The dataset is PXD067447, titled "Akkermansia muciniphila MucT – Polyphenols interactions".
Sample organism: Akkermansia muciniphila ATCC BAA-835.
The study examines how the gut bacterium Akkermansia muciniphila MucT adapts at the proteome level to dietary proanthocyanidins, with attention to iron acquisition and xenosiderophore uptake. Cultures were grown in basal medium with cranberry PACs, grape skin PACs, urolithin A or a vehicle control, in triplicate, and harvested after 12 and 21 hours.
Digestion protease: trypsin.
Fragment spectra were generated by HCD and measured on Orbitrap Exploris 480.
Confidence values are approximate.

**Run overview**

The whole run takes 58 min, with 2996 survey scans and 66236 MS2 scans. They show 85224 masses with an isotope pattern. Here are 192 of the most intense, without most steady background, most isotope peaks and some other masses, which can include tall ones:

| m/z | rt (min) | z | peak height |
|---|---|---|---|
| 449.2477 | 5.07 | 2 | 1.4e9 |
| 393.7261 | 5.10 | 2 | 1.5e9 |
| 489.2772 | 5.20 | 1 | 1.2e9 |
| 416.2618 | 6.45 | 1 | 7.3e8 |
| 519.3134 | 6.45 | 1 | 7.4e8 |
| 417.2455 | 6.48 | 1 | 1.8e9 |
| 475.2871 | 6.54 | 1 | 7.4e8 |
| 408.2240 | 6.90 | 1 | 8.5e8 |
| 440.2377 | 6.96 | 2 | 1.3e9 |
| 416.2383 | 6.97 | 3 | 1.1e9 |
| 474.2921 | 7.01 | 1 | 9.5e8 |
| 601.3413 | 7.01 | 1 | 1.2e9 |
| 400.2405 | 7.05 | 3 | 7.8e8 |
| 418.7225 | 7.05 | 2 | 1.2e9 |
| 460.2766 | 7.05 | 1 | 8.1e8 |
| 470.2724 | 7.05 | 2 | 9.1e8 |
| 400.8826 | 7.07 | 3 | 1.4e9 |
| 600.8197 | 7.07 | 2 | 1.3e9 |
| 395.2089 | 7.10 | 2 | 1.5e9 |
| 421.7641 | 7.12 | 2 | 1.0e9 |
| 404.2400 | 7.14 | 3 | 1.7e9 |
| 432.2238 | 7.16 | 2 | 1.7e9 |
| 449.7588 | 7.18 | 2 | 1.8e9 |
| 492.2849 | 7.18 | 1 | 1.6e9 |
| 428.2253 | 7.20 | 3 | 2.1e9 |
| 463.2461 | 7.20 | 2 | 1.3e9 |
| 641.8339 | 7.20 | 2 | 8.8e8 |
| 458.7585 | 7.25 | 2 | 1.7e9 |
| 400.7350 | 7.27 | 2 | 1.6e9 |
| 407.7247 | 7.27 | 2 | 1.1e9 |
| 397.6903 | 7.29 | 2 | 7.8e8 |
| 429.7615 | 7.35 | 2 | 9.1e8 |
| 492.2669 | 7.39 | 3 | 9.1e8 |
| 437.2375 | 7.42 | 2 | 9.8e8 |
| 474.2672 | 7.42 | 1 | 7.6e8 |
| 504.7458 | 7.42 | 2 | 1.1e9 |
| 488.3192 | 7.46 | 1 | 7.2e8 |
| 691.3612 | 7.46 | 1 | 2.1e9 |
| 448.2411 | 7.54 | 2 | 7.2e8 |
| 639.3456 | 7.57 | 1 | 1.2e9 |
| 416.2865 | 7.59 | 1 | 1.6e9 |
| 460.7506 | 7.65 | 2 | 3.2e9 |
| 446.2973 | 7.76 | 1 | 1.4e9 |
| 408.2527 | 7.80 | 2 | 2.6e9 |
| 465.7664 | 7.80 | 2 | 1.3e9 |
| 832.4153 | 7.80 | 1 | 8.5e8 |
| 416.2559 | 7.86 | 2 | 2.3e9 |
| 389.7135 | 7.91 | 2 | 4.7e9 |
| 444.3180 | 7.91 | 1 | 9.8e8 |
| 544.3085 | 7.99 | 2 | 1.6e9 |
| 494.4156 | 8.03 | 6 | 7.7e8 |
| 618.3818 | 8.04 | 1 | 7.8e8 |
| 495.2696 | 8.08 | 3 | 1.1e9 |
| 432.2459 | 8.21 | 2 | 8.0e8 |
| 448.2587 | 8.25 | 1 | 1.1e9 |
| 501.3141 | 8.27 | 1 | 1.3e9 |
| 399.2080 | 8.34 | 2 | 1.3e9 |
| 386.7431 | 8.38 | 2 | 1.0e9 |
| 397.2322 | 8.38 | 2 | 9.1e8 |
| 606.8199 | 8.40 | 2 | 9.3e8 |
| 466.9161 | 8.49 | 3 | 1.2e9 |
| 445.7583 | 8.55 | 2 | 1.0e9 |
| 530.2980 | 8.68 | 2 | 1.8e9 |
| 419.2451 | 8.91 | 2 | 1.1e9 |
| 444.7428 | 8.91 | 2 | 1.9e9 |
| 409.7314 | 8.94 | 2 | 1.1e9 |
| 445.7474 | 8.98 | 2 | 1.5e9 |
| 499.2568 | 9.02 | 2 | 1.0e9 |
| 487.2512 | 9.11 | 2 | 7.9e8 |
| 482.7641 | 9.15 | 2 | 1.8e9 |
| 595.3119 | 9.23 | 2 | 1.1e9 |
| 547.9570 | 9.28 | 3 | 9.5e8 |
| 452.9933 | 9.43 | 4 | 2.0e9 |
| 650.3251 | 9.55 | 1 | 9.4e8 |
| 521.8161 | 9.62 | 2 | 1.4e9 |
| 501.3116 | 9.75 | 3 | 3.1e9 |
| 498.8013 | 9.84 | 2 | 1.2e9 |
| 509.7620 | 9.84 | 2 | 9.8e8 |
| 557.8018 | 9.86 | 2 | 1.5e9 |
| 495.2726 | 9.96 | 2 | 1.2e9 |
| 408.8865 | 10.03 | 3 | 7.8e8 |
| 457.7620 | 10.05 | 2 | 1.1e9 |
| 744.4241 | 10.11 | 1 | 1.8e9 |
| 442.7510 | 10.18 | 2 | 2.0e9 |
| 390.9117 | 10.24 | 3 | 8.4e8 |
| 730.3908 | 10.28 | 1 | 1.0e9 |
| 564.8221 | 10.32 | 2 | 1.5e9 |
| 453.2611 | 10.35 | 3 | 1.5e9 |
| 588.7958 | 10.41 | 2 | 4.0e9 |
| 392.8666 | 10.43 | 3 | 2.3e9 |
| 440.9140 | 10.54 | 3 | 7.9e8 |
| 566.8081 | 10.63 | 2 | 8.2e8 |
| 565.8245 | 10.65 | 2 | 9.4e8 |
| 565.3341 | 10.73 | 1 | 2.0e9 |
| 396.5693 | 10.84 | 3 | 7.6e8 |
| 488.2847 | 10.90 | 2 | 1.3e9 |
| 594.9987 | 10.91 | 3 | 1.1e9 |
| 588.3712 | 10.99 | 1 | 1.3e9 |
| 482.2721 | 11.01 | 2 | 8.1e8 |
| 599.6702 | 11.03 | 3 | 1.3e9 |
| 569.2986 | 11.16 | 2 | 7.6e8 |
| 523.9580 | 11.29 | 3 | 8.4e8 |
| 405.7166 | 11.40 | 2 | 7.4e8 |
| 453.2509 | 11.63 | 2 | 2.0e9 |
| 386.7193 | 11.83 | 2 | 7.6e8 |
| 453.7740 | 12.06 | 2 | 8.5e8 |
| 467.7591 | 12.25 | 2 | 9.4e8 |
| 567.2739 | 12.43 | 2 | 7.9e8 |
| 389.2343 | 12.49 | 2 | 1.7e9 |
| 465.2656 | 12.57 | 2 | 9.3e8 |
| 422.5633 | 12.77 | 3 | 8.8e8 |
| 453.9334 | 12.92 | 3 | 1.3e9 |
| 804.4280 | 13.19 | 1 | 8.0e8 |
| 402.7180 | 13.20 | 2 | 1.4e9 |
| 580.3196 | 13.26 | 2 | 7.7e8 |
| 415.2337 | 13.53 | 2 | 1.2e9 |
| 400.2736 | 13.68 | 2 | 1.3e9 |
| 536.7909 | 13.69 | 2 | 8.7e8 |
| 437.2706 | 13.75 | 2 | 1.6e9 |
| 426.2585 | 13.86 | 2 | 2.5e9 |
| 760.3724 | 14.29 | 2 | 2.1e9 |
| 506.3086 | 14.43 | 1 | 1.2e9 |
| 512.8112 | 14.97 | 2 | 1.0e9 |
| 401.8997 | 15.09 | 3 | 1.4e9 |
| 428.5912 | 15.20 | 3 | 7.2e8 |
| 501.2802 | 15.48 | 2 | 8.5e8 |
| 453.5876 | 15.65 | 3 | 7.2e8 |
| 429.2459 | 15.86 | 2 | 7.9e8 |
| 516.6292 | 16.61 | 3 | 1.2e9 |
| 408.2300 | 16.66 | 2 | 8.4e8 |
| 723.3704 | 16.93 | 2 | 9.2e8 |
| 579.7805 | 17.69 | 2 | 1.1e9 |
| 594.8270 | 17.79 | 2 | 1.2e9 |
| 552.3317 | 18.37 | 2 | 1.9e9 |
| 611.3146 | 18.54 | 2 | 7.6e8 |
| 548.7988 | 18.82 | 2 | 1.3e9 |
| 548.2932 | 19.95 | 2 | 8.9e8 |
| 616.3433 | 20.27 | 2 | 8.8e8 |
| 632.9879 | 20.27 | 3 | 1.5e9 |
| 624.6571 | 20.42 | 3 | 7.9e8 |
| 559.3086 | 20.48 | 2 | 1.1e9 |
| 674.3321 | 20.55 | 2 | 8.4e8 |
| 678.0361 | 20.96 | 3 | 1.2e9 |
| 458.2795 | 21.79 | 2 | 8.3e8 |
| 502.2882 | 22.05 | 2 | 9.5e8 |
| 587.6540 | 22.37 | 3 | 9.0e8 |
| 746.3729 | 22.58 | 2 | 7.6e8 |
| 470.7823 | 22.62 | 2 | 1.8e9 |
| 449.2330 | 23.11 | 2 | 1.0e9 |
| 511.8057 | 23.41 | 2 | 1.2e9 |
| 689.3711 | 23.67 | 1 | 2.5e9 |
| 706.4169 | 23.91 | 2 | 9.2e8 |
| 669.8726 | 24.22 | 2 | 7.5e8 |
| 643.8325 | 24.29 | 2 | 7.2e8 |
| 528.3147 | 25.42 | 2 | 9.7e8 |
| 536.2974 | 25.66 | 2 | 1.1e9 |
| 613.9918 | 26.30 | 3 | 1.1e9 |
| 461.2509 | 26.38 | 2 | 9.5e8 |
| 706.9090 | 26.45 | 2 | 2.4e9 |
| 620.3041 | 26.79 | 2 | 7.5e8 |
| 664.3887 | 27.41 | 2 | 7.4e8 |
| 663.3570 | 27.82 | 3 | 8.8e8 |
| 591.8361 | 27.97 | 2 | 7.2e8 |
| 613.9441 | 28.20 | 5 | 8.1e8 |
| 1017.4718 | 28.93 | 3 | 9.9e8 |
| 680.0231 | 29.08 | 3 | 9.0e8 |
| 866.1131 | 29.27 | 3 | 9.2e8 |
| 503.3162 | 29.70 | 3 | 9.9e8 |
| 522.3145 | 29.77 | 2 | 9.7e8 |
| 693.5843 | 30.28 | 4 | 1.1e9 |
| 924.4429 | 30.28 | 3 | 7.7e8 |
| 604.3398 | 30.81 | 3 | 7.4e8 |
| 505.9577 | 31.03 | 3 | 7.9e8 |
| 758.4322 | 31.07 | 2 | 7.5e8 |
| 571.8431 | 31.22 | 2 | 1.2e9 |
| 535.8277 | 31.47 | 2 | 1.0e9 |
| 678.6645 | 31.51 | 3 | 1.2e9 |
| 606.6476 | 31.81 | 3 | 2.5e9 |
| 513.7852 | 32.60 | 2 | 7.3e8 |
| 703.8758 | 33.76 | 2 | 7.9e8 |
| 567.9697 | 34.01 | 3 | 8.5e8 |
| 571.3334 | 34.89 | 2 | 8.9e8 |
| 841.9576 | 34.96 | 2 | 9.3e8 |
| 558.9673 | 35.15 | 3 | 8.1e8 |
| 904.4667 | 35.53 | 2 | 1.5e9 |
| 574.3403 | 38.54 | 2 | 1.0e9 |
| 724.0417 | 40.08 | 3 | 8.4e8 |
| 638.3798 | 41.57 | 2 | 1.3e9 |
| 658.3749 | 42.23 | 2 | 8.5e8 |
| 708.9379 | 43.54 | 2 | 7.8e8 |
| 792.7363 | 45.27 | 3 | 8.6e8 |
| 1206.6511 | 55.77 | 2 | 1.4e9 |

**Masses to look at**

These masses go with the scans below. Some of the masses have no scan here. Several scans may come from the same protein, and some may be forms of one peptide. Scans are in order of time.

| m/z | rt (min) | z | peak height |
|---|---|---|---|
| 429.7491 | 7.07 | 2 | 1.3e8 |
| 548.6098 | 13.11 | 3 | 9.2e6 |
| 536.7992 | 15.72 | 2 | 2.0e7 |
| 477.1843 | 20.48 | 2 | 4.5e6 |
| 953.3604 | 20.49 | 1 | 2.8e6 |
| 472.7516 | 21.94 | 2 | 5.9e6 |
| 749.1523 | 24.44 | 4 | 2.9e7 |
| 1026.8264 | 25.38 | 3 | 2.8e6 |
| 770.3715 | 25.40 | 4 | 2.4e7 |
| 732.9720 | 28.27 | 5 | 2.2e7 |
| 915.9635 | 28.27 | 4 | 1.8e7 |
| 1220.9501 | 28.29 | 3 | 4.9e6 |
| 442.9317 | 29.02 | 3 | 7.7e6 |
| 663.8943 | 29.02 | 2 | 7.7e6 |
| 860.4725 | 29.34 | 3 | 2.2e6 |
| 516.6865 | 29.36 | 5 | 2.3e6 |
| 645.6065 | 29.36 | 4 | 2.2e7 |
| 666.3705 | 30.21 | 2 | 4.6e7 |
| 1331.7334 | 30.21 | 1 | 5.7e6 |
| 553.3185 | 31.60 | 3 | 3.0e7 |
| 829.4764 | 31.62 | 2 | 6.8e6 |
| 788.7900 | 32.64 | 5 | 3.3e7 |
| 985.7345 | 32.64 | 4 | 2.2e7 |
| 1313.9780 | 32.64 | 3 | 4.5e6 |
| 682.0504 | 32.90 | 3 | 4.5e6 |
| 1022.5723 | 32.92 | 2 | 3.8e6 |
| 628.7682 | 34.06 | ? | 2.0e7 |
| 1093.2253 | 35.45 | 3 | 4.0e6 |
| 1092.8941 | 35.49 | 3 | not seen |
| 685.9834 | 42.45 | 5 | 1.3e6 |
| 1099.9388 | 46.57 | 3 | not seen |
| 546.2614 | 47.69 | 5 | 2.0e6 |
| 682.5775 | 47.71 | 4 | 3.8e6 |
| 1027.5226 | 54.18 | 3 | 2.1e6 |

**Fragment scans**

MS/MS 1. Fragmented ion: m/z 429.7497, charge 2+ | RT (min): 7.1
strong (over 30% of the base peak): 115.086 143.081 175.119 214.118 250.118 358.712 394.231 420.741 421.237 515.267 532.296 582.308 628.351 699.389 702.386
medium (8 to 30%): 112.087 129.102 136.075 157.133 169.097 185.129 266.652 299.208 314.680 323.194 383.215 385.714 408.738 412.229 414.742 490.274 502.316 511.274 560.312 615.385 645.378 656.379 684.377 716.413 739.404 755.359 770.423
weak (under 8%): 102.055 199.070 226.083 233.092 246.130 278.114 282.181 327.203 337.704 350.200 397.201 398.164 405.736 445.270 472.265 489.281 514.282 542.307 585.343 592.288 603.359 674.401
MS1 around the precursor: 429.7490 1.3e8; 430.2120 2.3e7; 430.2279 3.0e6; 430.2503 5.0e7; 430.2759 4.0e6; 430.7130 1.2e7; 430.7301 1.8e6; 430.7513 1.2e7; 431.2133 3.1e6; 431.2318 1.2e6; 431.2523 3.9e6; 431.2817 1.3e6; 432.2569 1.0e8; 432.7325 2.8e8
Proposed peptide: AAALSNRR
Estimated confidence: very strong
From: Sulfatase (Amuc_0451, B2UNH7)
Fragment annotation:
ion	m/z
imm. R-NH3	112.087
a2	115.086
b2	143.081
int(AL-CO)	157.133
y1	175.119
int(AL)	185.129
b3	214.118
y4²⁺	266.652
a4	299.208
y5-NH3²⁺	314.680
y5²⁺	323.194
b4	327.203
y6-NH3²⁺	350.200
y6²⁺	358.712
y7-NH3²⁺	385.714
y7²⁺	394.231
parent-H2O²⁺	420.741
parent-NH3²⁺	421.237
y3	445.270
y4-H2O	514.282
y4-NH3	515.267
y4	532.296
y5-NH3	628.351
y5	645.378
a7	656.379
b7	684.377
y6-NH3	699.389
y6	716.413
y7-NH3	770.423

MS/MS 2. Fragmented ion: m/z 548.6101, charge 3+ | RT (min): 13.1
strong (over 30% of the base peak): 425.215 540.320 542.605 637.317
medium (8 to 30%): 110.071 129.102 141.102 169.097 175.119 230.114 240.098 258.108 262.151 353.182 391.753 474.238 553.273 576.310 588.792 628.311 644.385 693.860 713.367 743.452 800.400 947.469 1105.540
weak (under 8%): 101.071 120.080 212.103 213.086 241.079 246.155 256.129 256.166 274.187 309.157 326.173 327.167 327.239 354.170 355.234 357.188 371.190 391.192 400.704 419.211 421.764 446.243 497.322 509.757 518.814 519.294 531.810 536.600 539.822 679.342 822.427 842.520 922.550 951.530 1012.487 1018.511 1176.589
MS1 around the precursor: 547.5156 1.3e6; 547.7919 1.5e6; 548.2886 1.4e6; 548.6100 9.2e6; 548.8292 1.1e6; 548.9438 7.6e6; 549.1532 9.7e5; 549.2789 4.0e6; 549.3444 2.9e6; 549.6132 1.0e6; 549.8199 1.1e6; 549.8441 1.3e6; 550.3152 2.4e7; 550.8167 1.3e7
Proposed peptide: QEIPASAFSHGKESR
Estimated confidence: very strong
From: Sulfatase (Amuc_0451, B2UNH7)
Fragment annotation:
ion	m/z
a1	101.071
imm. H	110.071
imm. F	120.080
int(PA-CO)	141.102
int(PA)	169.097
y1	175.119
a2	230.114
b2-H2O	240.098
b2-NH3	241.079
int(PAS)	256.129
b2	258.108
y2	262.151
int(PASA)	327.167
b3-H2O	353.182
b3-NH3	354.170
y6²⁺	357.188
b3	371.190
y3	391.192
y7²⁺	400.704
y12³⁺	425.215
y8²⁺	474.238
y9²⁺	509.757
y4	519.294
parent-H2O³⁺	542.605
y10²⁺	553.273
y5	576.310
y11²⁺	588.792
y12-H2O²⁺	628.311
y12²⁺	637.317
b7-H2O	679.342
y13²⁺	693.860
y6	713.367
y7	800.400
y8	947.469
y9	1018.511
y10	1105.540
Probable co-eluting peptide: VGVVVGVANKR, charge 2, m/z 549.34; its peaks: b3 256.166, b4 355.234, y6 644.385, y7 743.452, y8 842.520

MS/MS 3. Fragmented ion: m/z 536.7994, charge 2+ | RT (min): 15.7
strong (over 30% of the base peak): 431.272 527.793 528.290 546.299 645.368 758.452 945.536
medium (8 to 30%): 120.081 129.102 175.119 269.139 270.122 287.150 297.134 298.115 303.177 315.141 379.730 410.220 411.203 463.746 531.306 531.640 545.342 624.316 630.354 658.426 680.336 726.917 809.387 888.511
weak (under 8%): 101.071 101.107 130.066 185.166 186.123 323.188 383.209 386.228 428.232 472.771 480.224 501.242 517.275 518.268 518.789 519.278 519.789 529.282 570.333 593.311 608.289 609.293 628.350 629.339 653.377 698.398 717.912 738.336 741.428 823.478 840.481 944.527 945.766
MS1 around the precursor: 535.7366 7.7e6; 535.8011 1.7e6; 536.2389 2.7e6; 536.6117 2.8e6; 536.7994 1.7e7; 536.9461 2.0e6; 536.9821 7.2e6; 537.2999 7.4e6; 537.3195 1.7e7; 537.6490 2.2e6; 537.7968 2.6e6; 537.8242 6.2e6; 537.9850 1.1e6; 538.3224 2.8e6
Proposed peptide: QWIVDQRK
Estimated confidence: very strong
From: Sulfatase (Amuc_0451, B2UNH7)
Fragment annotation:
ion	m/z
a1	101.071
imm. K	101.107
y1-H2O	129.102
a2	287.150
b2-H2O	297.134
b2-NH3	298.115
y5²⁺	323.188
y6²⁺	379.730
b3-H2O	410.220
b3-NH3	411.203
b3	428.232
y3	431.272
b7²⁺	463.746
y7²⁺	472.771
parent-H2O²⁺	527.793
parent-NH3²⁺	528.290
y4	546.299
b5-H2O	624.316
y5	645.368
y6-NH3	741.428
y6	758.452
y7	944.527
Probable co-eluting peptide: RGETGKGLESLTCTR, charge 3, m/z 536.61; its peaks: y1 175.119, y4 480.224, b5 501.242, y5 593.311, b6 629.339, y6 680.336, y7 809.387

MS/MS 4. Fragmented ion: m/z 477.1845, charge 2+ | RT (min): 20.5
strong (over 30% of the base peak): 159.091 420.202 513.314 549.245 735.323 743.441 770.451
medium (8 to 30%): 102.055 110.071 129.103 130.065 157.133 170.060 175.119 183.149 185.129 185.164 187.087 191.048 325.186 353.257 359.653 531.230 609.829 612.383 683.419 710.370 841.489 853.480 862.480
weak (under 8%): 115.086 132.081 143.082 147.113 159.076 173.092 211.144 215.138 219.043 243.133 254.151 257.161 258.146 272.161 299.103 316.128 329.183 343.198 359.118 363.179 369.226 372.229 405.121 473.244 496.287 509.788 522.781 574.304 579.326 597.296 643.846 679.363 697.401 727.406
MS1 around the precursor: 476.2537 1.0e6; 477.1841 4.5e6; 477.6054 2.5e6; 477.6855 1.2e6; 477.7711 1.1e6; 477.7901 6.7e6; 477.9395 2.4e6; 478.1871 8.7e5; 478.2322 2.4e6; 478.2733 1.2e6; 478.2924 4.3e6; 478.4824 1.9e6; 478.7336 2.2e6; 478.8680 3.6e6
Proposed peptide: DCWEGGMR
Estimated confidence: very strong
From: Sulfatase (Amuc_0451, B2UNH7)
Fragment annotation:
ion	m/z
imm. E	102.055
imm. W	159.091
y1	175.119
a2	191.048
b2	219.043
y6-NH3²⁺	359.653
y3	363.179
b3	405.121
y4	420.202
y5-H2O	531.230
y5	549.245
y6	735.323
Probable co-eluting peptide: LASAVPQLR, charge 2, m/z 477.79; its peaks: b2 185.129, b3 272.161, b4 343.198, y4 513.314, y5 612.383, y6 683.419, y7 770.451, y8 841.489

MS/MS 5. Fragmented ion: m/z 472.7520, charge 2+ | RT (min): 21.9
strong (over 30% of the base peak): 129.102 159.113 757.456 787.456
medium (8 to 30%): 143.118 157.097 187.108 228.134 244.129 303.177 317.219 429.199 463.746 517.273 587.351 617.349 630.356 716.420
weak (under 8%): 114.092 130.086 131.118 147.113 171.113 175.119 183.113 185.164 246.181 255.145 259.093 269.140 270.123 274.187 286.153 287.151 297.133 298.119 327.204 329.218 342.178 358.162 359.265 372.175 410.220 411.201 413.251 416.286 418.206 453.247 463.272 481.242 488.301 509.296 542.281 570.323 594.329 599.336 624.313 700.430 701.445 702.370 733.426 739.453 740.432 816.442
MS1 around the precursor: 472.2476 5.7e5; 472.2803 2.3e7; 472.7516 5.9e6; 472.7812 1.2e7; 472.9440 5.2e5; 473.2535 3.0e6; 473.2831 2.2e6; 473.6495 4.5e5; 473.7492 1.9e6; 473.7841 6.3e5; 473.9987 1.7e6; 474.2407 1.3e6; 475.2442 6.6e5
Compared with scan 3, the neutral mass is about 128.09 Da lighter. Shifted by that mass: scan 3's y3 to 303.177 (y2 here), y4 to 418.206 (y3 here), y5 to 517.273 (y4 here), y6 to 630.356 (y5 here), y7 to 816.442 (y6 here).
Proposed peptide: QWIVDQR
Estimated confidence: very strong
From: Sulfatase (Amuc_0451, B2UNH7)
Fragment annotation:
ion	m/z
y1	175.119
y2-NH3	286.153
a2	287.151
b2-H2O	297.133
b2-NH3	298.119
y2	303.177
b3-H2O	410.220
b3-NH3	411.201
y3	418.206
parent-H2O²⁺	463.746
y4	517.273
b5-H2O	624.313
y5	630.356
y6	816.442
Probable co-eluting peptide: GVAVEEIVK, charge 2, m/z 472.28; its peaks: y1 147.113, b2 157.097, b3 228.134, y2 246.181, b4 327.204, y3 359.265, y5 617.349, y6 716.420, y7 787.456

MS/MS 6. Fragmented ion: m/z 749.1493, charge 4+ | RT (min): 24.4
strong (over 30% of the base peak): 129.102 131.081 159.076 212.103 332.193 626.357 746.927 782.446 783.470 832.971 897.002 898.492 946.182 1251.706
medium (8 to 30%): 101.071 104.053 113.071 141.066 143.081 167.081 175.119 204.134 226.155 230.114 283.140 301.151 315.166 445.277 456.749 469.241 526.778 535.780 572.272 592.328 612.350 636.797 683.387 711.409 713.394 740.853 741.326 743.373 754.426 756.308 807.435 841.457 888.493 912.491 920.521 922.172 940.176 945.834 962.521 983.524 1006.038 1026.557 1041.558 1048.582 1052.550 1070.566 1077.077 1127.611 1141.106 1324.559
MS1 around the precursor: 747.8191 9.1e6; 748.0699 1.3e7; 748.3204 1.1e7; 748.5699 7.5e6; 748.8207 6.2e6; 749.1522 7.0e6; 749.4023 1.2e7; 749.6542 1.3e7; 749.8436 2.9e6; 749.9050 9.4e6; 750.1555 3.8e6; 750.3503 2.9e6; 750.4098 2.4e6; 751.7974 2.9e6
Proposed peptide: TPALSAMAREGIQLRRHYSAAPVCAPAR
Estimated confidence: very weak
From: a variant or close relative of Sulfatase (Amuc_0451, B2UNH7), if the peptide is right
Fragment annotation:
ion	m/z
imm. Q	101.071
imm. M	104.053
y1	175.119
b8	743.373
y16²⁺	898.492
y18²⁺	983.524
b18²⁺	1026.557
b21²⁺	1141.106

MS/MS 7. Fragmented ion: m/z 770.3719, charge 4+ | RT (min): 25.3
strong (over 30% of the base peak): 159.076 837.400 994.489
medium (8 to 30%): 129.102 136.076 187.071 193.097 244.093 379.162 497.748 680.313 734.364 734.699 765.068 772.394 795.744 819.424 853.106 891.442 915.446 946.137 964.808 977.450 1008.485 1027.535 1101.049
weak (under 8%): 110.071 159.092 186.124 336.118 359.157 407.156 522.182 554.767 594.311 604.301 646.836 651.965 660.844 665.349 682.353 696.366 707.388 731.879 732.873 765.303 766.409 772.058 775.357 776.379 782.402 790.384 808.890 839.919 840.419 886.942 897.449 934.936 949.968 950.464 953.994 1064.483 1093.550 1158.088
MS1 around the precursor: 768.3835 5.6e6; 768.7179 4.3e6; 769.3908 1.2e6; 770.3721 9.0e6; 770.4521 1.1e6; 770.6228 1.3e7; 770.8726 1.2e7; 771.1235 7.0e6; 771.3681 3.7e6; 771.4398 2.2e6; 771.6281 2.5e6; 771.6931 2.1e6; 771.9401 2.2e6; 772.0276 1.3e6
Proposed peptide: DAGYDTAAIGKWGVGGGGQSHVPMTAGPHQR
Estimated confidence: very strong
From: Sulfatase (Amuc_0451, B2UNH7)
Fragment annotation:
ion	m/z
imm. H	110.071
imm. Y	136.076
a2	159.076
imm. W	159.092
int(GK)	186.124
b2	187.071
b3	244.093
int(GYD)	336.118
int(DTAA)	359.157
a4	379.162
b4	407.156
y9²⁺	497.748
b5	522.182
y5	594.311
y6	665.349
y22³⁺	734.364
y22³⁺ iso1	734.699
b8	765.303
y23³⁺	772.058
y23³⁺ iso1	772.394
y24³⁺	795.744
y16²⁺	808.890
y25³⁺	819.424
y17²⁺	837.400
y26³⁺	853.106
y18²⁺	886.942
y27³⁺	891.442
y8	897.449
y19²⁺	915.446
y29³⁺	964.808
y9-NH3	977.450
y9	994.489
y20²⁺	1008.485
y10	1093.550
y22²⁺	1101.049

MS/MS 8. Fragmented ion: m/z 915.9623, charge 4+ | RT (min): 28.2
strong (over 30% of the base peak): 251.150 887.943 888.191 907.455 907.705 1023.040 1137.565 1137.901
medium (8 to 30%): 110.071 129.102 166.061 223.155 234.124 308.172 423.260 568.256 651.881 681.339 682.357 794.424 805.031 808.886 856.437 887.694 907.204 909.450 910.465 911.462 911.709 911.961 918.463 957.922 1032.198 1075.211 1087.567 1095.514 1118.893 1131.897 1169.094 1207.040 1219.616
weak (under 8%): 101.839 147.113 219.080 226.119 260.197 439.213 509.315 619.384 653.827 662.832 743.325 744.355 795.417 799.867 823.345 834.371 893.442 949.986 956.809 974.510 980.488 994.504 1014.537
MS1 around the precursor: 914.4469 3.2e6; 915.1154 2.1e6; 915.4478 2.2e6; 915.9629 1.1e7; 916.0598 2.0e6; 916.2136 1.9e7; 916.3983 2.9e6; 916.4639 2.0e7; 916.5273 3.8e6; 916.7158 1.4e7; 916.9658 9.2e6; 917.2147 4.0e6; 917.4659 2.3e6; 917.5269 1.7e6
Proposed peptide: LHGMELIDADKTYEPGAEVSSDLGDRKNPVYLK
Estimated confidence: very strong
From: Sulfatase (Amuc_0451, B2UNH7)
Fragment annotation:
ion	m/z
imm. H	110.071
y1-H2O	129.102
y1	147.113
a2	223.155
int(PGA)	226.119
b2	251.150
y2	260.197
b3	308.172
y3	423.260
b4	439.213
y8²⁺	509.315
b5	568.256
y5	619.384
y11²⁺	651.881
b12-H2O²⁺	653.827
b12²⁺	662.832
b6	681.339
y19³⁺	682.357
b7	794.424
b14²⁺	808.886
y32⁴⁺	887.694
y32⁴⁺ iso1	887.943
y32⁴⁺ iso2	888.191
b8	909.450
parent-H2O⁴⁺	911.462
parent-NH3⁴⁺	911.709
parent-NH3⁴⁺ iso1	911.961
y18²⁺	974.510
b9	980.488
y19²⁺	1023.040
y20²⁺	1087.567
b10	1095.514
y31³⁺	1137.565
y31³⁺ iso1	1137.901
y21²⁺	1169.094
y22²⁺	1219.616

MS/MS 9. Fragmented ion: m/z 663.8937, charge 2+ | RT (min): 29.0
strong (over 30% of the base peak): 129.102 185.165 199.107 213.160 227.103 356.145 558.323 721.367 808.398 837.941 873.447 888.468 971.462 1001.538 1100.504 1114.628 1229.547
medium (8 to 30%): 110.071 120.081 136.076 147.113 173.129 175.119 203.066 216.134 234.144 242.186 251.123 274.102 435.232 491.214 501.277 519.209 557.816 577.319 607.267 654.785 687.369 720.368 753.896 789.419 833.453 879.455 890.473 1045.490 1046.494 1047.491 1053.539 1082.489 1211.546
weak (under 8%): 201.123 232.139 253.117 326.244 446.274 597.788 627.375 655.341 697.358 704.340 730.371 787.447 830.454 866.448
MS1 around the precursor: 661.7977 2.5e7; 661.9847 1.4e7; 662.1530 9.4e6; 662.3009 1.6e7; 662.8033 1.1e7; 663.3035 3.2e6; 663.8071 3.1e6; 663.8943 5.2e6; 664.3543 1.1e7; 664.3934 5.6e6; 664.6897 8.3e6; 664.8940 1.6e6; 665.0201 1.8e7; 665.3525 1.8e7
Proposed peptide: LVLKWEGPGLSK
Estimated confidence: very strong
From: Sulfatase (Amuc_0451, B2UNH7)
Fragment annotation:
ion	m/z
y1-H2O	129.102
y1	147.113
a2	185.165
b2	213.160
y2-H2O	216.134
y2	234.144
b3	326.244
y9²⁺	501.277
y10²⁺	557.816
y6	558.323
y7	687.369
y8	873.447
y9	1001.538
y10	1114.628

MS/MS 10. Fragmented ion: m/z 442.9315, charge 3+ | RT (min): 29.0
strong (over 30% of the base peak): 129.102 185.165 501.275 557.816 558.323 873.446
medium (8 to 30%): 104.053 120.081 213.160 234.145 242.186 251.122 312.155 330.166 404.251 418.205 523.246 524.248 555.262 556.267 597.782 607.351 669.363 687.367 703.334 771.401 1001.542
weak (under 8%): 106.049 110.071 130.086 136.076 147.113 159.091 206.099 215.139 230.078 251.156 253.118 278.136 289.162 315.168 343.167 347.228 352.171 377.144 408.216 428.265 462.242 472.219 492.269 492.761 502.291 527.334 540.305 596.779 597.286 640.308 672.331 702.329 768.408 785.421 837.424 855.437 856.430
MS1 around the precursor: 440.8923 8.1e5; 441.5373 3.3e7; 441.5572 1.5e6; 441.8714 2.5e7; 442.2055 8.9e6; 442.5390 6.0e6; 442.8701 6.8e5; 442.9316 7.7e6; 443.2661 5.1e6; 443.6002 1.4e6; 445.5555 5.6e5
Same neutral mass as scan 9, at another charge and at about the same time. Shared peaks include that scan's y1, y2, y6, y7, y8, y9, y9²⁺ and y10²⁺.
Proposed peptide: LVLKWEGPGLSK
Estimated confidence: very strong
From: Sulfatase (Amuc_0451, B2UNH7)
Fragment annotation:
ion	m/z
y1-H2O	129.102
y1-NH3	130.086
y1	147.113
imm. W	159.091
a2	185.165
b2	213.160
y2	234.145
int(LK)	242.186
y5²⁺	251.156
y3	347.228
y4	404.251
int(LKW)	428.265
y9-H2O²⁺	492.269
y9-NH3²⁺	492.761
y9²⁺	501.275
int(VLKW)	527.334
y10²⁺	557.816
y6	558.323
y11²⁺	607.351
y7-H2O	669.363
y7	687.367
y8-H2O	855.437
y8	873.446
y9	1001.542
Probable co-eluting peptide: MFGGDLFHEGGR, charge 3, m/z 441.54; its peaks: y3 289.162, y4 418.205, y5 555.262, y6 702.329

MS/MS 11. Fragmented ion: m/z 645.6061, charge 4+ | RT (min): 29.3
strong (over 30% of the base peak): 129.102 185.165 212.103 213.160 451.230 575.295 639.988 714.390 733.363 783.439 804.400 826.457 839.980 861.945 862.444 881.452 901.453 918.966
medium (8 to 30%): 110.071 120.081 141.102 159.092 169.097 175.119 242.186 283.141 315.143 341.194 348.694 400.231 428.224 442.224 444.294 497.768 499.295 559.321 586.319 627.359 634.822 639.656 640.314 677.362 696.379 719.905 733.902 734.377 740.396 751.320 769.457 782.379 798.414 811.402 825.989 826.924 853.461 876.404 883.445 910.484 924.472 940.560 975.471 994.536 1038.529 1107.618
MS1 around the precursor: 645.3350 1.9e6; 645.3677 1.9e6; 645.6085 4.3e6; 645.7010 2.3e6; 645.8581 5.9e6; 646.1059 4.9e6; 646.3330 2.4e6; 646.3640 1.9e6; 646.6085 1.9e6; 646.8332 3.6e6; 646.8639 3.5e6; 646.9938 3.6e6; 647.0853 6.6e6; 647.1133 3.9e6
Proposed peptide: LVLKWEGPGLSKQEIPASAFSHGK
Estimated confidence: strong
From: Sulfatase (Amuc_0451, B2UNH7)
Fragment annotation:
ion	m/z
imm. H	110.071
imm. F	120.081
y1-H2O	129.102
int(PA-CO)	141.102
imm. W	159.092
int(PA)	169.097
a2	185.165
int(GPG)	212.103
b2	213.160
int(LK)	242.186
y3	341.194
y4	428.224
y9-H2O²⁺	442.224
y9²⁺	451.230
y5	575.295
y7	733.363
b6	769.457
b14²⁺	783.439
y8	804.400
b15²⁺	839.980
y9-H2O	883.445
y9	901.453

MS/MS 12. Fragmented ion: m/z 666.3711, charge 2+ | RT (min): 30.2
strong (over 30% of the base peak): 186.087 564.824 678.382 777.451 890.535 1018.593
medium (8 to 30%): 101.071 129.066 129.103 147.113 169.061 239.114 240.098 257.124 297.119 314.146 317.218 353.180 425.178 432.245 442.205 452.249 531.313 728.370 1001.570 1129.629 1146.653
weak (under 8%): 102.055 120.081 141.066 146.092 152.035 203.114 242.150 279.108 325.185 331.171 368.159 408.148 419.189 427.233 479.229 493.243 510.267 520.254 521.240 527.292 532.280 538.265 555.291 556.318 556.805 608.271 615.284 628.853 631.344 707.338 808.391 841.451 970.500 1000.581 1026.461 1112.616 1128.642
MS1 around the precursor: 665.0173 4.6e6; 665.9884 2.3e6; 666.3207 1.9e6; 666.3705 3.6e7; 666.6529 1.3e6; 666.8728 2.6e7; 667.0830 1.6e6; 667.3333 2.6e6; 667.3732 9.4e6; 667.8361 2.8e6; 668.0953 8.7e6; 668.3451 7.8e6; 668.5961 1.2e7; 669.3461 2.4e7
Proposed peptide: GQQQIVFVDGLK
Estimated confidence: very strong
From: Sulfatase (Amuc_0451, B2UNH7)
Fragment annotation:
ion	m/z
imm. Q	101.071
imm. F	120.081
y1-H2O	129.103
y1	147.113
b2-NH3	169.061
b2	186.087
int(QI)	242.150
int(QQ)	257.124
b3-NH3	297.119
b3	314.146
y3	317.218
b4-NH3	425.178
y4	432.245
b4	442.205
a5	527.292
y5	531.313
b5-NH3	538.265
b5	555.291
y10-H2O²⁺	564.824
y11-H2O²⁺	628.853
y6	678.382
y7	777.451
y8	890.535
y9-H2O	1000.581
y9-NH3	1001.570
y9	1018.593
y10-H2O	1128.642
y10-NH3	1129.629
y10	1146.653

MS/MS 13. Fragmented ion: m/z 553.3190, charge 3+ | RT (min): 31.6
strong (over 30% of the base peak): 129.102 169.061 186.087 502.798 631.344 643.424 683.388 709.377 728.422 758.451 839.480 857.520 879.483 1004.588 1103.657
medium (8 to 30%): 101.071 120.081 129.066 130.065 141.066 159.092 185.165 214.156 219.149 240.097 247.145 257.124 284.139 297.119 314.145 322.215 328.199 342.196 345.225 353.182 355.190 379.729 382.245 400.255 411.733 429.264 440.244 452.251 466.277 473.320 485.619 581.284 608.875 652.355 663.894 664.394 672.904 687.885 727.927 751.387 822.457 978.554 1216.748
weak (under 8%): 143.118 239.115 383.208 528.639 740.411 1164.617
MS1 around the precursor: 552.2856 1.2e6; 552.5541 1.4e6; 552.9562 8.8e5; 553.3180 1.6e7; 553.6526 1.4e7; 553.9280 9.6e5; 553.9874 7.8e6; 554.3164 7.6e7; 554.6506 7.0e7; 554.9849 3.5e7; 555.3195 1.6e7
Compared with scan 12, this peptide measures about 326.21 Da heavier. The peaks in common include scan 12's b2 and b3. Moved by the same mass: that scan's y1 to 473.320 (y4 here), y3 to 643.424 (y6 here), y4 to 758.451 (y7 here), y5 to 857.520 (y8 here), y6 to 1004.588 (y9 here).
Proposed peptide: GQQQIVFVDGLKGLR
Estimated confidence: very strong
From: Sulfatase (Amuc_0451, B2UNH7)
Fragment annotation:
ion	m/z
imm. Q	101.071
imm. F	120.081
b2-NH3	169.061
b2	186.087
int(VF-CO)	219.149
int(VF)	247.145
int(QQ)	257.124
b3-NH3	297.119
b3	314.145
y6²⁺	322.215
y3-NH3	328.199
y3	345.225
y7²⁺	379.729
y8²⁺	429.264
y4	473.320
y9²⁺	502.798
y11²⁺	608.875
y6	643.424
y12-H2O²⁺	663.894
y12-NH3²⁺	664.394
y12²⁺	672.904
y13-H2O²⁺	727.927
y13-NH3²⁺	728.422
y7	758.451
y8	857.520
y9	1004.588
y10	1103.657
y11	1216.748
Probable co-eluting peptide: TGKLPWVGIGWYRK, charge 3, m/z 554.32; its peaks: b4 400.255, y3 466.277, y4 652.355, b6 683.388, y5 709.377, y6 822.457, b8 839.480, y7 879.483, y8 978.554

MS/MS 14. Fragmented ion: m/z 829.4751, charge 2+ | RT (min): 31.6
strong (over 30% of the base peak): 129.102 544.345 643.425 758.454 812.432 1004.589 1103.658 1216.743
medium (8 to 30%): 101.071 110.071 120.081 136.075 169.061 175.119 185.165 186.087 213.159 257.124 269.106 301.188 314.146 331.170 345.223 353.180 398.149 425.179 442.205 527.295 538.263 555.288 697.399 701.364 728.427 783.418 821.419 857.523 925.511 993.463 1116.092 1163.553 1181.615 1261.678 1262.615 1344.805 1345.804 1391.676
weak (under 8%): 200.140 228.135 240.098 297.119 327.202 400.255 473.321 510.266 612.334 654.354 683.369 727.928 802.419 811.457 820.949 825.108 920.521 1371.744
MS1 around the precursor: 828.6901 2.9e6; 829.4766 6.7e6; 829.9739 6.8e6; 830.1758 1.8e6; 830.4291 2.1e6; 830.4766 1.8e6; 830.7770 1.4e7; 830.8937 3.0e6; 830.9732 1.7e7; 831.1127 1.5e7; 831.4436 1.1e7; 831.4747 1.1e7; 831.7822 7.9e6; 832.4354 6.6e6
Same neutral mass as scan 13, in a different charge state and at about the same time. Recurring here: that scan's y3, y4, y6, y7, y8, y9, y10 and y11.
Proposed peptide: GQQQIVFVDGLKGLR
Estimated confidence: very strong
From: Sulfatase (Amuc_0451, B2UNH7)
Fragment annotation:
ion	m/z
imm. Q	101.071
imm. F	120.081
b2-NH3	169.061
y1	175.119
int(IV-CO)	185.165
b2	186.087
int(IV)	213.159
int(QQ)	257.124
b3-NH3	297.119
b3	314.146
y3	345.223
b4-NH3	425.179
b4	442.205
y4	473.321
a5	527.295
b5-NH3	538.263
b5	555.288
y6	643.425
b6	654.354
y13-H2O²⁺	727.928
y13-NH3²⁺	728.427
y7	758.454
b7-H2O	783.418
y8	857.523
y9	1004.589
y10	1103.658
y11	1216.743
y12	1344.805
y12 iso1	1345.804

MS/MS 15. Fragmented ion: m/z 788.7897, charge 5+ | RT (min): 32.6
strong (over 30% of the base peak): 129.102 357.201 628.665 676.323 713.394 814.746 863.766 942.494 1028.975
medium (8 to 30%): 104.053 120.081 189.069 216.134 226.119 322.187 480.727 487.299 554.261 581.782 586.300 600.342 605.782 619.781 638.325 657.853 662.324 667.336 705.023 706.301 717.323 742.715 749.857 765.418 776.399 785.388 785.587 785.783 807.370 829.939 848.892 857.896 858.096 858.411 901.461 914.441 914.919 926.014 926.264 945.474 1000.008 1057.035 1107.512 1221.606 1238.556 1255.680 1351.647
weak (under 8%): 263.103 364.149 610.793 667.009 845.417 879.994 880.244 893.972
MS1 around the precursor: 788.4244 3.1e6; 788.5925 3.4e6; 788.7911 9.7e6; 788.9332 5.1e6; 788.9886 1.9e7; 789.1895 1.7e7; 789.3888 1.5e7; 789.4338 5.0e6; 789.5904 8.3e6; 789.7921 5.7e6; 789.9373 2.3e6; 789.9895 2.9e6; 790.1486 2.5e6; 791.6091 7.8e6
Proposed peptide: MGVKDADKDFMIFDTLNDPQESKDLASSKPELQAR
Estimated confidence: very strong
From: Sulfatase (Amuc_0451, B2UNH7)
Fragment annotation:
ion	m/z
imm. M	104.053
imm. F	120.081
b2	189.069
int(SK)	216.134
int(PQ)	226.119
int(DF)	263.103
y6²⁺	357.201
int(FDT)	364.149
b9²⁺	480.727
y4	487.299
b10²⁺	554.261
y11²⁺	600.342
b11²⁺	619.781
y17³⁺	628.665
y12²⁺	657.853
y18³⁺	667.009
b12²⁺	676.323
y19³⁺	705.023
y6	713.394
b7	717.323
y20³⁺	742.715
b13²⁺	749.857
y14²⁺	765.418
y21³⁺	776.399
parent-NH3⁵⁺	785.388
parent-NH3⁵⁺ iso1	785.587
parent-NH3⁵⁺ iso2	785.783
b14²⁺	807.370
y22³⁺	814.746
y15²⁺	829.939
b8	845.417
b15-H2O²⁺	848.892
b15²⁺	857.896
y23³⁺	863.766
y16²⁺	893.972
y24³⁺	901.461
b16²⁺	914.441
y17²⁺	942.494
y18²⁺	1000.008
b18²⁺	1028.975
y19²⁺	1057.035
b10	1107.512
y22²⁺	1221.606
b11	1238.556
b12	1351.647

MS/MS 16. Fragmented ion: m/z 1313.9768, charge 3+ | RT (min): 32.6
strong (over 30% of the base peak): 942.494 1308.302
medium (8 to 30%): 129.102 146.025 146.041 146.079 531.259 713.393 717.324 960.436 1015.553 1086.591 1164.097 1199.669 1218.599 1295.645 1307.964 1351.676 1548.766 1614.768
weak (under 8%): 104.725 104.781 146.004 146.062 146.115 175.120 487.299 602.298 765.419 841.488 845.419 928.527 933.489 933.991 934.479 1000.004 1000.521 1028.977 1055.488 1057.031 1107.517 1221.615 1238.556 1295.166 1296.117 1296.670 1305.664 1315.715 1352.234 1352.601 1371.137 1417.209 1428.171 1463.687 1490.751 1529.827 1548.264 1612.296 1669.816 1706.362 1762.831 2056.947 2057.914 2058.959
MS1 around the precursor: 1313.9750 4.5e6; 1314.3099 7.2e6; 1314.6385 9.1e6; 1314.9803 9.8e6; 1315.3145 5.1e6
Same neutral mass as scan 15, at another charge and at about the same time. The peaks in common include that scan's b18²⁺, y4, y6, y14²⁺, y17²⁺, y18²⁺, y19²⁺ and y22²⁺.
Proposed peptide: MGVKDADKDFMIFDTLNDPQESKDLASSKPELQAR
Estimated confidence: very strong
From: Sulfatase (Amuc_0451, B2UNH7)
Fragment annotation:
ion	m/z
y1	175.120
y4	487.299
b5	531.259
b6	602.298
y6	713.393
b7	717.324
y14²⁺	765.419
y7	841.488
b8	845.419
y8	928.527
y17-H2O²⁺	933.489
y17-NH3²⁺	933.991
y17²⁺	942.494
b9	960.436
y18²⁺	1000.004
y9	1015.553
b18²⁺	1028.977
y19²⁺	1057.031
y10	1086.591
b10	1107.517
y21²⁺	1164.097
y11	1199.669
y22²⁺	1221.615
b11	1238.556
parent-H2O³⁺	1307.964
parent-NH3³⁺	1308.302
y24²⁺	1351.676
b24²⁺	1371.137
y25²⁺	1417.209
y26²⁺	1490.751
y14	1529.827
y27²⁺	1548.264
y27²⁺ iso1	1548.766
y28²⁺	1612.296
y29²⁺	1669.816
y31²⁺	1762.831
b18	2056.947

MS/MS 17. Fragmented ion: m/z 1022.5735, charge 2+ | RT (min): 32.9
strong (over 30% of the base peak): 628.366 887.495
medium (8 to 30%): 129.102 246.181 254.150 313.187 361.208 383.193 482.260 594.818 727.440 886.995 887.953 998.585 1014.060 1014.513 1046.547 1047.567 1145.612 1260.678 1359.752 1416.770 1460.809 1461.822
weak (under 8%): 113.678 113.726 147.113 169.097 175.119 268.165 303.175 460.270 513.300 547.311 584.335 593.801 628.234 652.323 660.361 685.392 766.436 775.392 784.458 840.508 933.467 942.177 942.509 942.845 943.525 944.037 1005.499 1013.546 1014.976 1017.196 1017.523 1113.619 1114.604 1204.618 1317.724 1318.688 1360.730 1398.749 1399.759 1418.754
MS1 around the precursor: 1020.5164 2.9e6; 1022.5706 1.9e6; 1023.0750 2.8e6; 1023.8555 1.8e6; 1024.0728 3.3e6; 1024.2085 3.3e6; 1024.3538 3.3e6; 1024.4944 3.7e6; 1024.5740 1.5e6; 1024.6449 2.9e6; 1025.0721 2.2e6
Proposed peptide: ASLPSKTVFDSALVPAVDVK
Estimated confidence: very strong
From: Sulfatase (Amuc_0451, B2UNH7)
Fragment annotation:
ion	m/z
y1-H2O	129.102
y1	147.113
int(PA)	169.097
y2	246.181
b3-H2O	254.150
int(VPA)	268.165
int(PSK)	313.187
y3	361.208
int(PAVD)	383.193
y4	460.270
int(PAVDV)	482.260
y5-H2O	513.300
b6	584.335
b12-H2O²⁺	593.801
y6	628.366
b7	685.392
y7	727.440
b8-H2O	766.436
b8	784.458
y8	840.508
y17²⁺	886.995
y17²⁺ iso1	887.495
y18²⁺	943.525
y10	998.585
parent-H2O²⁺	1013.546
parent-NH3²⁺	1014.060
b10	1046.547
y11	1113.619
b12	1204.618
y12	1260.678
b13	1317.724
y13	1359.752
b14-H2O	1398.749
b14-NH3	1399.759
b14	1416.770
y14	1460.809
y14 iso1	1461.822

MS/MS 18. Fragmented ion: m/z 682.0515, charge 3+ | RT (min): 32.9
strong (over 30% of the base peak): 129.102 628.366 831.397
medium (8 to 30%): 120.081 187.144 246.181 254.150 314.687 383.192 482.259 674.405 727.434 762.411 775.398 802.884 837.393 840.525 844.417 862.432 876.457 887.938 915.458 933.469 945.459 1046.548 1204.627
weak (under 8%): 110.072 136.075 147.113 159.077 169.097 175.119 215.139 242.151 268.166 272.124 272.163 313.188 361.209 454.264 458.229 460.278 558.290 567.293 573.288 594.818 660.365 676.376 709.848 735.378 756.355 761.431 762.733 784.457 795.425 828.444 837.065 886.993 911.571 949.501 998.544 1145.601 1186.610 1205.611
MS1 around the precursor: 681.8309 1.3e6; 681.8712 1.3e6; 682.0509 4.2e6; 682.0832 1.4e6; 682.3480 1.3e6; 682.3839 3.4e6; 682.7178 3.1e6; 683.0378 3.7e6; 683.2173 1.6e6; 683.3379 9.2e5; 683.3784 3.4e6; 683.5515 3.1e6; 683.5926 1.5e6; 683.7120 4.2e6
Same neutral mass as scan 17, at another charge and at about the same time. Recurring here: scan 17's y1, y2, y3, y4, y6, y7, y8 and y17²⁺.
Proposed peptide: ASLPSKTVFDSALVPAVDVK
Estimated confidence: very strong
From: Sulfatase (Amuc_0451, B2UNH7)
Fragment annotation:
ion	m/z
imm. F	120.081
y1-H2O	129.102
y1	147.113
b2	159.077
int(PA)	169.097
y2	246.181
b3-H2O	254.150
int(VPA)	268.166
b3	272.163
int(PSK)	313.188
y6²⁺	314.687
y3	361.209
int(PAVD)	383.192
y4	460.278
int(PAVDV)	482.259
b11-H2O²⁺	558.290
b11²⁺	567.293
y6	628.366
parent-NH3³⁺	676.376
y7	727.434
b8	784.457
y8	840.525
y17²⁺	886.993
y9	911.571
b10	1046.548
b12-H2O	1186.610
b12	1204.627

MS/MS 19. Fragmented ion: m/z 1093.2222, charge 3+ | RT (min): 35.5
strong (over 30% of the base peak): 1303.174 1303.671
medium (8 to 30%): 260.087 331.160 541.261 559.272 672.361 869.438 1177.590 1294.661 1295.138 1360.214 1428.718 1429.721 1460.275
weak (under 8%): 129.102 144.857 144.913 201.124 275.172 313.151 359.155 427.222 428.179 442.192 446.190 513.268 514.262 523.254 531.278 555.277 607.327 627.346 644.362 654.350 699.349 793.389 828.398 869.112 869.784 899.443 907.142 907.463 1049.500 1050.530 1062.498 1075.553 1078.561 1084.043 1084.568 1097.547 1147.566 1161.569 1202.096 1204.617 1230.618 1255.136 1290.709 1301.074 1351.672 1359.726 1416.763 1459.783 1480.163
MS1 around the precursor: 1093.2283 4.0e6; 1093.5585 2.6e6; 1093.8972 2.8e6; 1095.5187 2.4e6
Proposed peptide: SDGVSLLPTLTGHADQ[Deamidated]QKPGIVYAEYNFAGK
Estimated confidence: weak
Close rivals: SDGVSLLPTLTGHADQQ[Deamidated]KPGIVYAEYNFAGK [weak]
From: Sulfatase (Amuc_0451, B2UNH7)
Fragment annotation (best match):
ion	m/z
y1-H2O	129.102
int(SL)	201.124
b3	260.087
y3	275.172
b4	359.155
b5-H2O	428.179
b5	446.190
a6	531.278
b6-H2O	541.261
b6	559.272
int(PTLTGH)	607.327
a7	644.362
b7-H2O	654.350
b7	672.361
y6	699.349
y7	828.398
y8	899.443
y16²⁺	907.463
b21-NH3²⁺	1050.530
y9	1062.498
b11	1084.568
y20²⁺	1097.547
y10	1161.569
y22²⁺	1204.617
y23²⁺	1255.136
y24-H2O²⁺	1294.661
y24-NH3²⁺	1295.138
y24²⁺	1303.671
y25-NH3²⁺	1351.672
y25²⁺	1360.214
y26²⁺	1416.763
y13	1428.718
y13 iso1	1429.721
y27²⁺	1460.275

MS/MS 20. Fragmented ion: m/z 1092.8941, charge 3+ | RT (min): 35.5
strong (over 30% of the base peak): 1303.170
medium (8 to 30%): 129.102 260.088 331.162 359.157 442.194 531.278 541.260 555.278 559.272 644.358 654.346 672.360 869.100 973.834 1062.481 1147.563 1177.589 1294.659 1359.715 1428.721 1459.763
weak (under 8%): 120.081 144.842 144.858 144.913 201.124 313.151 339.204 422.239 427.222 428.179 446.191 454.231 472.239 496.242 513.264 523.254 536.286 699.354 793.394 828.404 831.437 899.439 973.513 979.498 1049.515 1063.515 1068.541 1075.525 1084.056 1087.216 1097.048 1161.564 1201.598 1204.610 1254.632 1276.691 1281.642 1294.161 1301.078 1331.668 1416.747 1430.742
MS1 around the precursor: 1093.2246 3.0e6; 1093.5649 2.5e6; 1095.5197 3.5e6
Proposed peptide: SDGVSLLPTLTGHADQQKPGIVYAEYNFAGK
Estimated confidence: very strong
From: Sulfatase (Amuc_0451, B2UNH7)
Fragment annotation:
ion	m/z
imm. F	120.081
y1-H2O	129.102
int(SL)	201.124
b3	260.088
a4	331.162
b4	359.157
y4	422.239
b5-H2O	428.179
b5	446.191
a6	531.278
y5	536.286
b6-H2O	541.260
b6	559.272
b7-H2O	654.346
b7	672.360
y6	699.354
y7	828.404
y8	899.439
b19²⁺	973.513
y9	1062.481
y19²⁺	1068.541
parent-NH3³⁺	1087.216
y20²⁺	1097.048
y21²⁺	1147.563
y10	1161.564
y23²⁺	1254.632
y24-H2O²⁺	1294.161
y24-NH3²⁺	1294.659
y24²⁺	1303.170
y12	1331.668
y25²⁺	1359.715
y13	1428.721
y27²⁺	1459.763

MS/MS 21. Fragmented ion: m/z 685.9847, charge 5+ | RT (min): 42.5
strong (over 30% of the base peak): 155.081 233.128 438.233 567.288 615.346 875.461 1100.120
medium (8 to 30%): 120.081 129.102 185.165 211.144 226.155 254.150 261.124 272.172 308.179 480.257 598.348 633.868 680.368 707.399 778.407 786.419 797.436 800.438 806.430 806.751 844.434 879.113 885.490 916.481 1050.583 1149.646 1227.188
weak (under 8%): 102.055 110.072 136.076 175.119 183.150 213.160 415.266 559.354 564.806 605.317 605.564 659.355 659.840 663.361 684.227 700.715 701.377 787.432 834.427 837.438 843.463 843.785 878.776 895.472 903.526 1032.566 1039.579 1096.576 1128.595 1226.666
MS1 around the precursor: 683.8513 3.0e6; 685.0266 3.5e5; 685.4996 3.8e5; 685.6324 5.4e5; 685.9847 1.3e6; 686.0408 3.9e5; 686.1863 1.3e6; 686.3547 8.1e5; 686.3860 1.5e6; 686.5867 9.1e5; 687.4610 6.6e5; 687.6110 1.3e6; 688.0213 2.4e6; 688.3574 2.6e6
Proposed peptide: KTGKPFFLYLAFPAPHGNLVVPGVPYPSGGGLK
Estimated confidence: strong
From: Sulfatase (Amuc_0451, B2UNH7)
Fragment annotation:
ion	m/z
imm. H	110.072
imm. F	120.081
y1-H2O	129.102
imm. Y	136.076
int(PG)	155.081
int(LV-CO)	185.165
int(LV)	213.160
int(KP)	226.155
int(PY-CO)	233.128
int(VPG)	254.150
int(PY)	261.124
y7²⁺	308.179
b4	415.266
y9²⁺	438.233
y12²⁺	564.806
b10²⁺	598.348
y7	615.346
b11²⁺	633.868
b19³⁺	700.715
b12²⁺	707.399
y8	778.407
y17-NH3²⁺	797.436
y9	875.461
b19²⁺	1050.583
b20²⁺	1100.120
y12	1128.595
b21²⁺	1149.646
b23²⁺	1226.666

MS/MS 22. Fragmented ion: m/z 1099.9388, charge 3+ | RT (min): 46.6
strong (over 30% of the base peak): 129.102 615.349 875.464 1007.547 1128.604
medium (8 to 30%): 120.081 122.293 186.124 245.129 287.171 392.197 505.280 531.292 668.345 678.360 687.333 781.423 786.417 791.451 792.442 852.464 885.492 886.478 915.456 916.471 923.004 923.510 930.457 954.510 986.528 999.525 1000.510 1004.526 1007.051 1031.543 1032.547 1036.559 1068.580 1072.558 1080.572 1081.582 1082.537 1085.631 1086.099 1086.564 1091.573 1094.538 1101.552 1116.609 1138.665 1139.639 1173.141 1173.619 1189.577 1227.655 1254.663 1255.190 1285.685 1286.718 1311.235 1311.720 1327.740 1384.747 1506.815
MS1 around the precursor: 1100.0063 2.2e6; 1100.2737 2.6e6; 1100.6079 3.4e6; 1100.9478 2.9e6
Against scan 21, the neutral mass is about 128.09 Da lighter. Recurring here: that scan's y7, y9 and y12. Shifted by that mass, divided by the ion's charge: scan 21's b4 to 287.171 (b3 here), b19²⁺ to 986.528 (b18²⁺ here).
Proposed peptide: TGKPFFLYLAFPAPHGNLVVPGVPYPSGGGLK
Estimated confidence: strong
From: Sulfatase (Amuc_0451, B2UNH7)
Fragment annotation:
ion	m/z
imm. F	120.081
y1-H2O	129.102
b3	287.171
int(PFF)	392.197
int(PFFL)	505.280
b5	531.292
y7	615.349
int(PFFLY)	668.345
b6	678.360
int(PFFLYL)	781.423
b7	791.451
y9	875.464
y19²⁺	923.004
y19²⁺ iso1	923.510
b8	954.510
b18²⁺	986.528
y21²⁺	1007.051
y21²⁺ iso1	1007.547
y11	1031.543
y22²⁺	1080.572
y12	1128.604
y13	1227.655
b11	1285.685

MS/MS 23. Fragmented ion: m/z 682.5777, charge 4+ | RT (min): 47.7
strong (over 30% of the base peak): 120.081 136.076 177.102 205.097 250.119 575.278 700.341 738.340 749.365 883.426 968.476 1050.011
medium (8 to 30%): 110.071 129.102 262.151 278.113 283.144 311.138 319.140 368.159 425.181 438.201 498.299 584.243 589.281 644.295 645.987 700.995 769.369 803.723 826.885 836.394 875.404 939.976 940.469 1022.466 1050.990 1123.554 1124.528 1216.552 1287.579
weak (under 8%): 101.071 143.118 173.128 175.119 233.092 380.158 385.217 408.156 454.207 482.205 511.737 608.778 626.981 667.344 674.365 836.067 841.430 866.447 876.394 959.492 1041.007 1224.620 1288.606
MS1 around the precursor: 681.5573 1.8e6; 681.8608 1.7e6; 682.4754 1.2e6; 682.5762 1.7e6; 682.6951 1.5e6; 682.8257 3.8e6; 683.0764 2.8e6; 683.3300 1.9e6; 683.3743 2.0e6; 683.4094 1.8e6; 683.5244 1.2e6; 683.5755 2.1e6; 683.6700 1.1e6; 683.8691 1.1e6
Proposed peptide: GFNYFYGILDHLAGHFHYPSESR
Estimated confidence: very strong
From: Sulfatase (Amuc_0451, B2UNH7)
Fragment annotation:
ion	m/z
imm. H	110.071
imm. F	120.081
imm. Y	136.076
y1	175.119
a2	177.102
b2	205.097
int(NY-CO)	250.119
y2	262.151
int(NY)	278.113
int(YF-CO)	283.144
int(YF)	311.138
b3	319.140
int(FYG)	368.159
int(FNY)	425.181
y7²⁺	438.201
a4	454.207
b4	482.205
y8²⁺	511.737
y5	575.278
y15³⁺	589.281
y10²⁺	608.778
y16³⁺	626.981
y11²⁺	644.295
y17³⁺	645.987
y18³⁺	700.341
y6	738.340
y19³⁺	749.365
y13²⁺	769.369
y20³⁺	803.723
y14²⁺	826.885
y7	875.404
y15²⁺	883.426
y16²⁺	939.976
y16²⁺ iso1	940.469
y17²⁺	968.476
y8	1022.466
y18-H2O²⁺	1041.007
y18²⁺	1050.011
y19²⁺	1123.554
y10	1216.552
y11	1287.579

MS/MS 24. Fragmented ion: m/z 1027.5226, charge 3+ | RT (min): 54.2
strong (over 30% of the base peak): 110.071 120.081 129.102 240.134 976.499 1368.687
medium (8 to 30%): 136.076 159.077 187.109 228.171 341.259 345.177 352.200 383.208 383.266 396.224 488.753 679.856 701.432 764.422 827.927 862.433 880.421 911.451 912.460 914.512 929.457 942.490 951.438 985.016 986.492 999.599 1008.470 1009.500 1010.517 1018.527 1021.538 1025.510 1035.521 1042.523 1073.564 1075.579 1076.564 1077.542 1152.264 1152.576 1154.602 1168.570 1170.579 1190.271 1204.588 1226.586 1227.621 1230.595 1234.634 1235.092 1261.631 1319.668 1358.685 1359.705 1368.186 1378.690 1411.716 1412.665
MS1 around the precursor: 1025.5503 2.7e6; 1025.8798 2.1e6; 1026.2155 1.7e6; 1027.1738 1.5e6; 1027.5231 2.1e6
Proposed peptide: GTVSPGLQWALYEGDFPWVPDFRQWK isolated at M+1
Estimated confidence: strong
Close rivals: GTVSPGLQ[Deamidated]WALYEGDFPWVPDFRQWK [very weak]
From: Sulfatase (Amuc_0451, B2UNH7)
Fragment annotation (best match):
ion	m/z
imm. F	120.081
y1-H2O	129.102
imm. Y	136.076
b2	159.077
b3-H2O	240.134
b4	345.177
int(PWV)	383.208
int(PGLQ)	396.224
y7²⁺	488.753
y10²⁺	679.856
y5	764.422
y6-NH3	862.433
y7	976.499
y8	1075.579
y17²⁺	1077.542
y18²⁺	1170.579
y9	1261.631
y21²⁺	1319.668
y10	1358.685
y22²⁺	1368.186
y22²⁺ iso1	1368.687
y23²⁺	1411.716

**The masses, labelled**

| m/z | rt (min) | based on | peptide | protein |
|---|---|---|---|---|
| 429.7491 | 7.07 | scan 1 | AAALSNRR | Sulfatase (B2UNH7) |
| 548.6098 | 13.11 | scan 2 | QEIPASAFSHGKESR | Sulfatase (B2UNH7) |
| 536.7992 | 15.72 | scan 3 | QWIVDQRK | Sulfatase (B2UNH7) |
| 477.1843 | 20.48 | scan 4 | DCWEGGMR | Sulfatase (B2UNH7) |
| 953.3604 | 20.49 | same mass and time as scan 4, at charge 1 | DCWEGGMR | Sulfatase (B2UNH7) |
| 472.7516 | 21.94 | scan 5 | QWIVDQR | Sulfatase (B2UNH7) |
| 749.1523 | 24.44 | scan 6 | TPALSAMAREGIQLRRHYSAAPVCAPAR (only a guess) | a variant or close relative of Sulfatase (B2UNH7), if the peptide is right |
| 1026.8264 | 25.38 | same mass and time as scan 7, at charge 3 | DAGYDTAAIGKWGVGGGGQSHVPMTAGPHQR | Sulfatase (B2UNH7) |
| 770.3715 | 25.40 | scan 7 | DAGYDTAAIGKWGVGGGGQSHVPMTAGPHQR | Sulfatase (B2UNH7) |
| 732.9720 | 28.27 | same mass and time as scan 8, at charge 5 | LHGMELIDADKTYEPGAEVSSDLGDRKNPVYLK | Sulfatase (B2UNH7) |
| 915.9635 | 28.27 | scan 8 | LHGMELIDADKTYEPGAEVSSDLGDRKNPVYLK | Sulfatase (B2UNH7) |
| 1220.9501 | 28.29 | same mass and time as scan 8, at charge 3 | LHGMELIDADKTYEPGAEVSSDLGDRKNPVYLK | Sulfatase (B2UNH7) |
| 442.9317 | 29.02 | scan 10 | LVLKWEGPGLSK | Sulfatase (B2UNH7) |
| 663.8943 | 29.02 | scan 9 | LVLKWEGPGLSK | Sulfatase (B2UNH7) |
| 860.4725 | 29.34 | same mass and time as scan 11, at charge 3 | LVLKWEGPGLSKQEIPASAFSHGK | Sulfatase (B2UNH7) |
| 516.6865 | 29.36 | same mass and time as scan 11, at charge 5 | LVLKWEGPGLSKQEIPASAFSHGK | Sulfatase (B2UNH7) |
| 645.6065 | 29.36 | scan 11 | LVLKWEGPGLSKQEIPASAFSHGK | Sulfatase (B2UNH7) |
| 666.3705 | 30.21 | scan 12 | GQQQIVFVDGLK | Sulfatase (B2UNH7) |
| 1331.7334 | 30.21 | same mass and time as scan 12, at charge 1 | GQQQIVFVDGLK | Sulfatase (B2UNH7) |
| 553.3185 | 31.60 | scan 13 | GQQQIVFVDGLKGLR | Sulfatase (B2UNH7) |
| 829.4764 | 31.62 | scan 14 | GQQQIVFVDGLKGLR | Sulfatase (B2UNH7) |
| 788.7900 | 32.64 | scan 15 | MGVKDADKDFMIFDTLNDPQESKDLASSKPELQAR | Sulfatase (B2UNH7) |
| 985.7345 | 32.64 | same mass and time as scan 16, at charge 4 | MGVKDADKDFMIFDTLNDPQESKDLASSKPELQAR | Sulfatase (B2UNH7) |
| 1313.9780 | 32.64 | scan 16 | MGVKDADKDFMIFDTLNDPQESKDLASSKPELQAR | Sulfatase (B2UNH7) |
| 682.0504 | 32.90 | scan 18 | ASLPSKTVFDSALVPAVDVK | Sulfatase (B2UNH7) |
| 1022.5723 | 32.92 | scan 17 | ASLPSKTVFDSALVPAVDVK | Sulfatase (B2UNH7) |
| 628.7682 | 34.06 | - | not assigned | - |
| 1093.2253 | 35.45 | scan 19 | SDGVSLLPTLTGHADQ[Deamidated]QKPGIVYAEYNFAGK (site uncertain) | Sulfatase (B2UNH7) |
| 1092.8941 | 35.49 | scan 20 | SDGVSLLPTLTGHADQQKPGIVYAEYNFAGK | Sulfatase (B2UNH7) |
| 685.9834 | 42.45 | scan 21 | KTGKPFFLYLAFPAPHGNLVVPGVPYPSGGGLK | Sulfatase (B2UNH7) |
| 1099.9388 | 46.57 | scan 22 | TGKPFFLYLAFPAPHGNLVVPGVPYPSGGGLK | Sulfatase (B2UNH7) |
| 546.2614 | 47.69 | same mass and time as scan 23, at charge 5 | GFNYFYGILDHLAGHFHYPSESR | Sulfatase (B2UNH7) |
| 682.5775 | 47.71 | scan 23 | GFNYFYGILDHLAGHFHYPSESR | Sulfatase (B2UNH7) |
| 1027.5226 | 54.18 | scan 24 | GTVSPGLQWALYEGDFPWVPDFRQWK isolated at M+1 | Sulfatase (B2UNH7) |

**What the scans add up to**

- Scans 1, 2, 3, 4, 5, 7, 8, 9, 10, 11, 12, 13, 14, 15, 16, 17, 18, 19, 20, 21, 22, 23 and 24: 18 peptides of Sulfatase (Amuc_0451, B2UNH7). These scans cover residues 137-190, 227-234, 238-270, 384-391, 433-463, 480-529, 532-585, 641-673 and 693-719 of its 719 residues. Scan 6 may belong here too.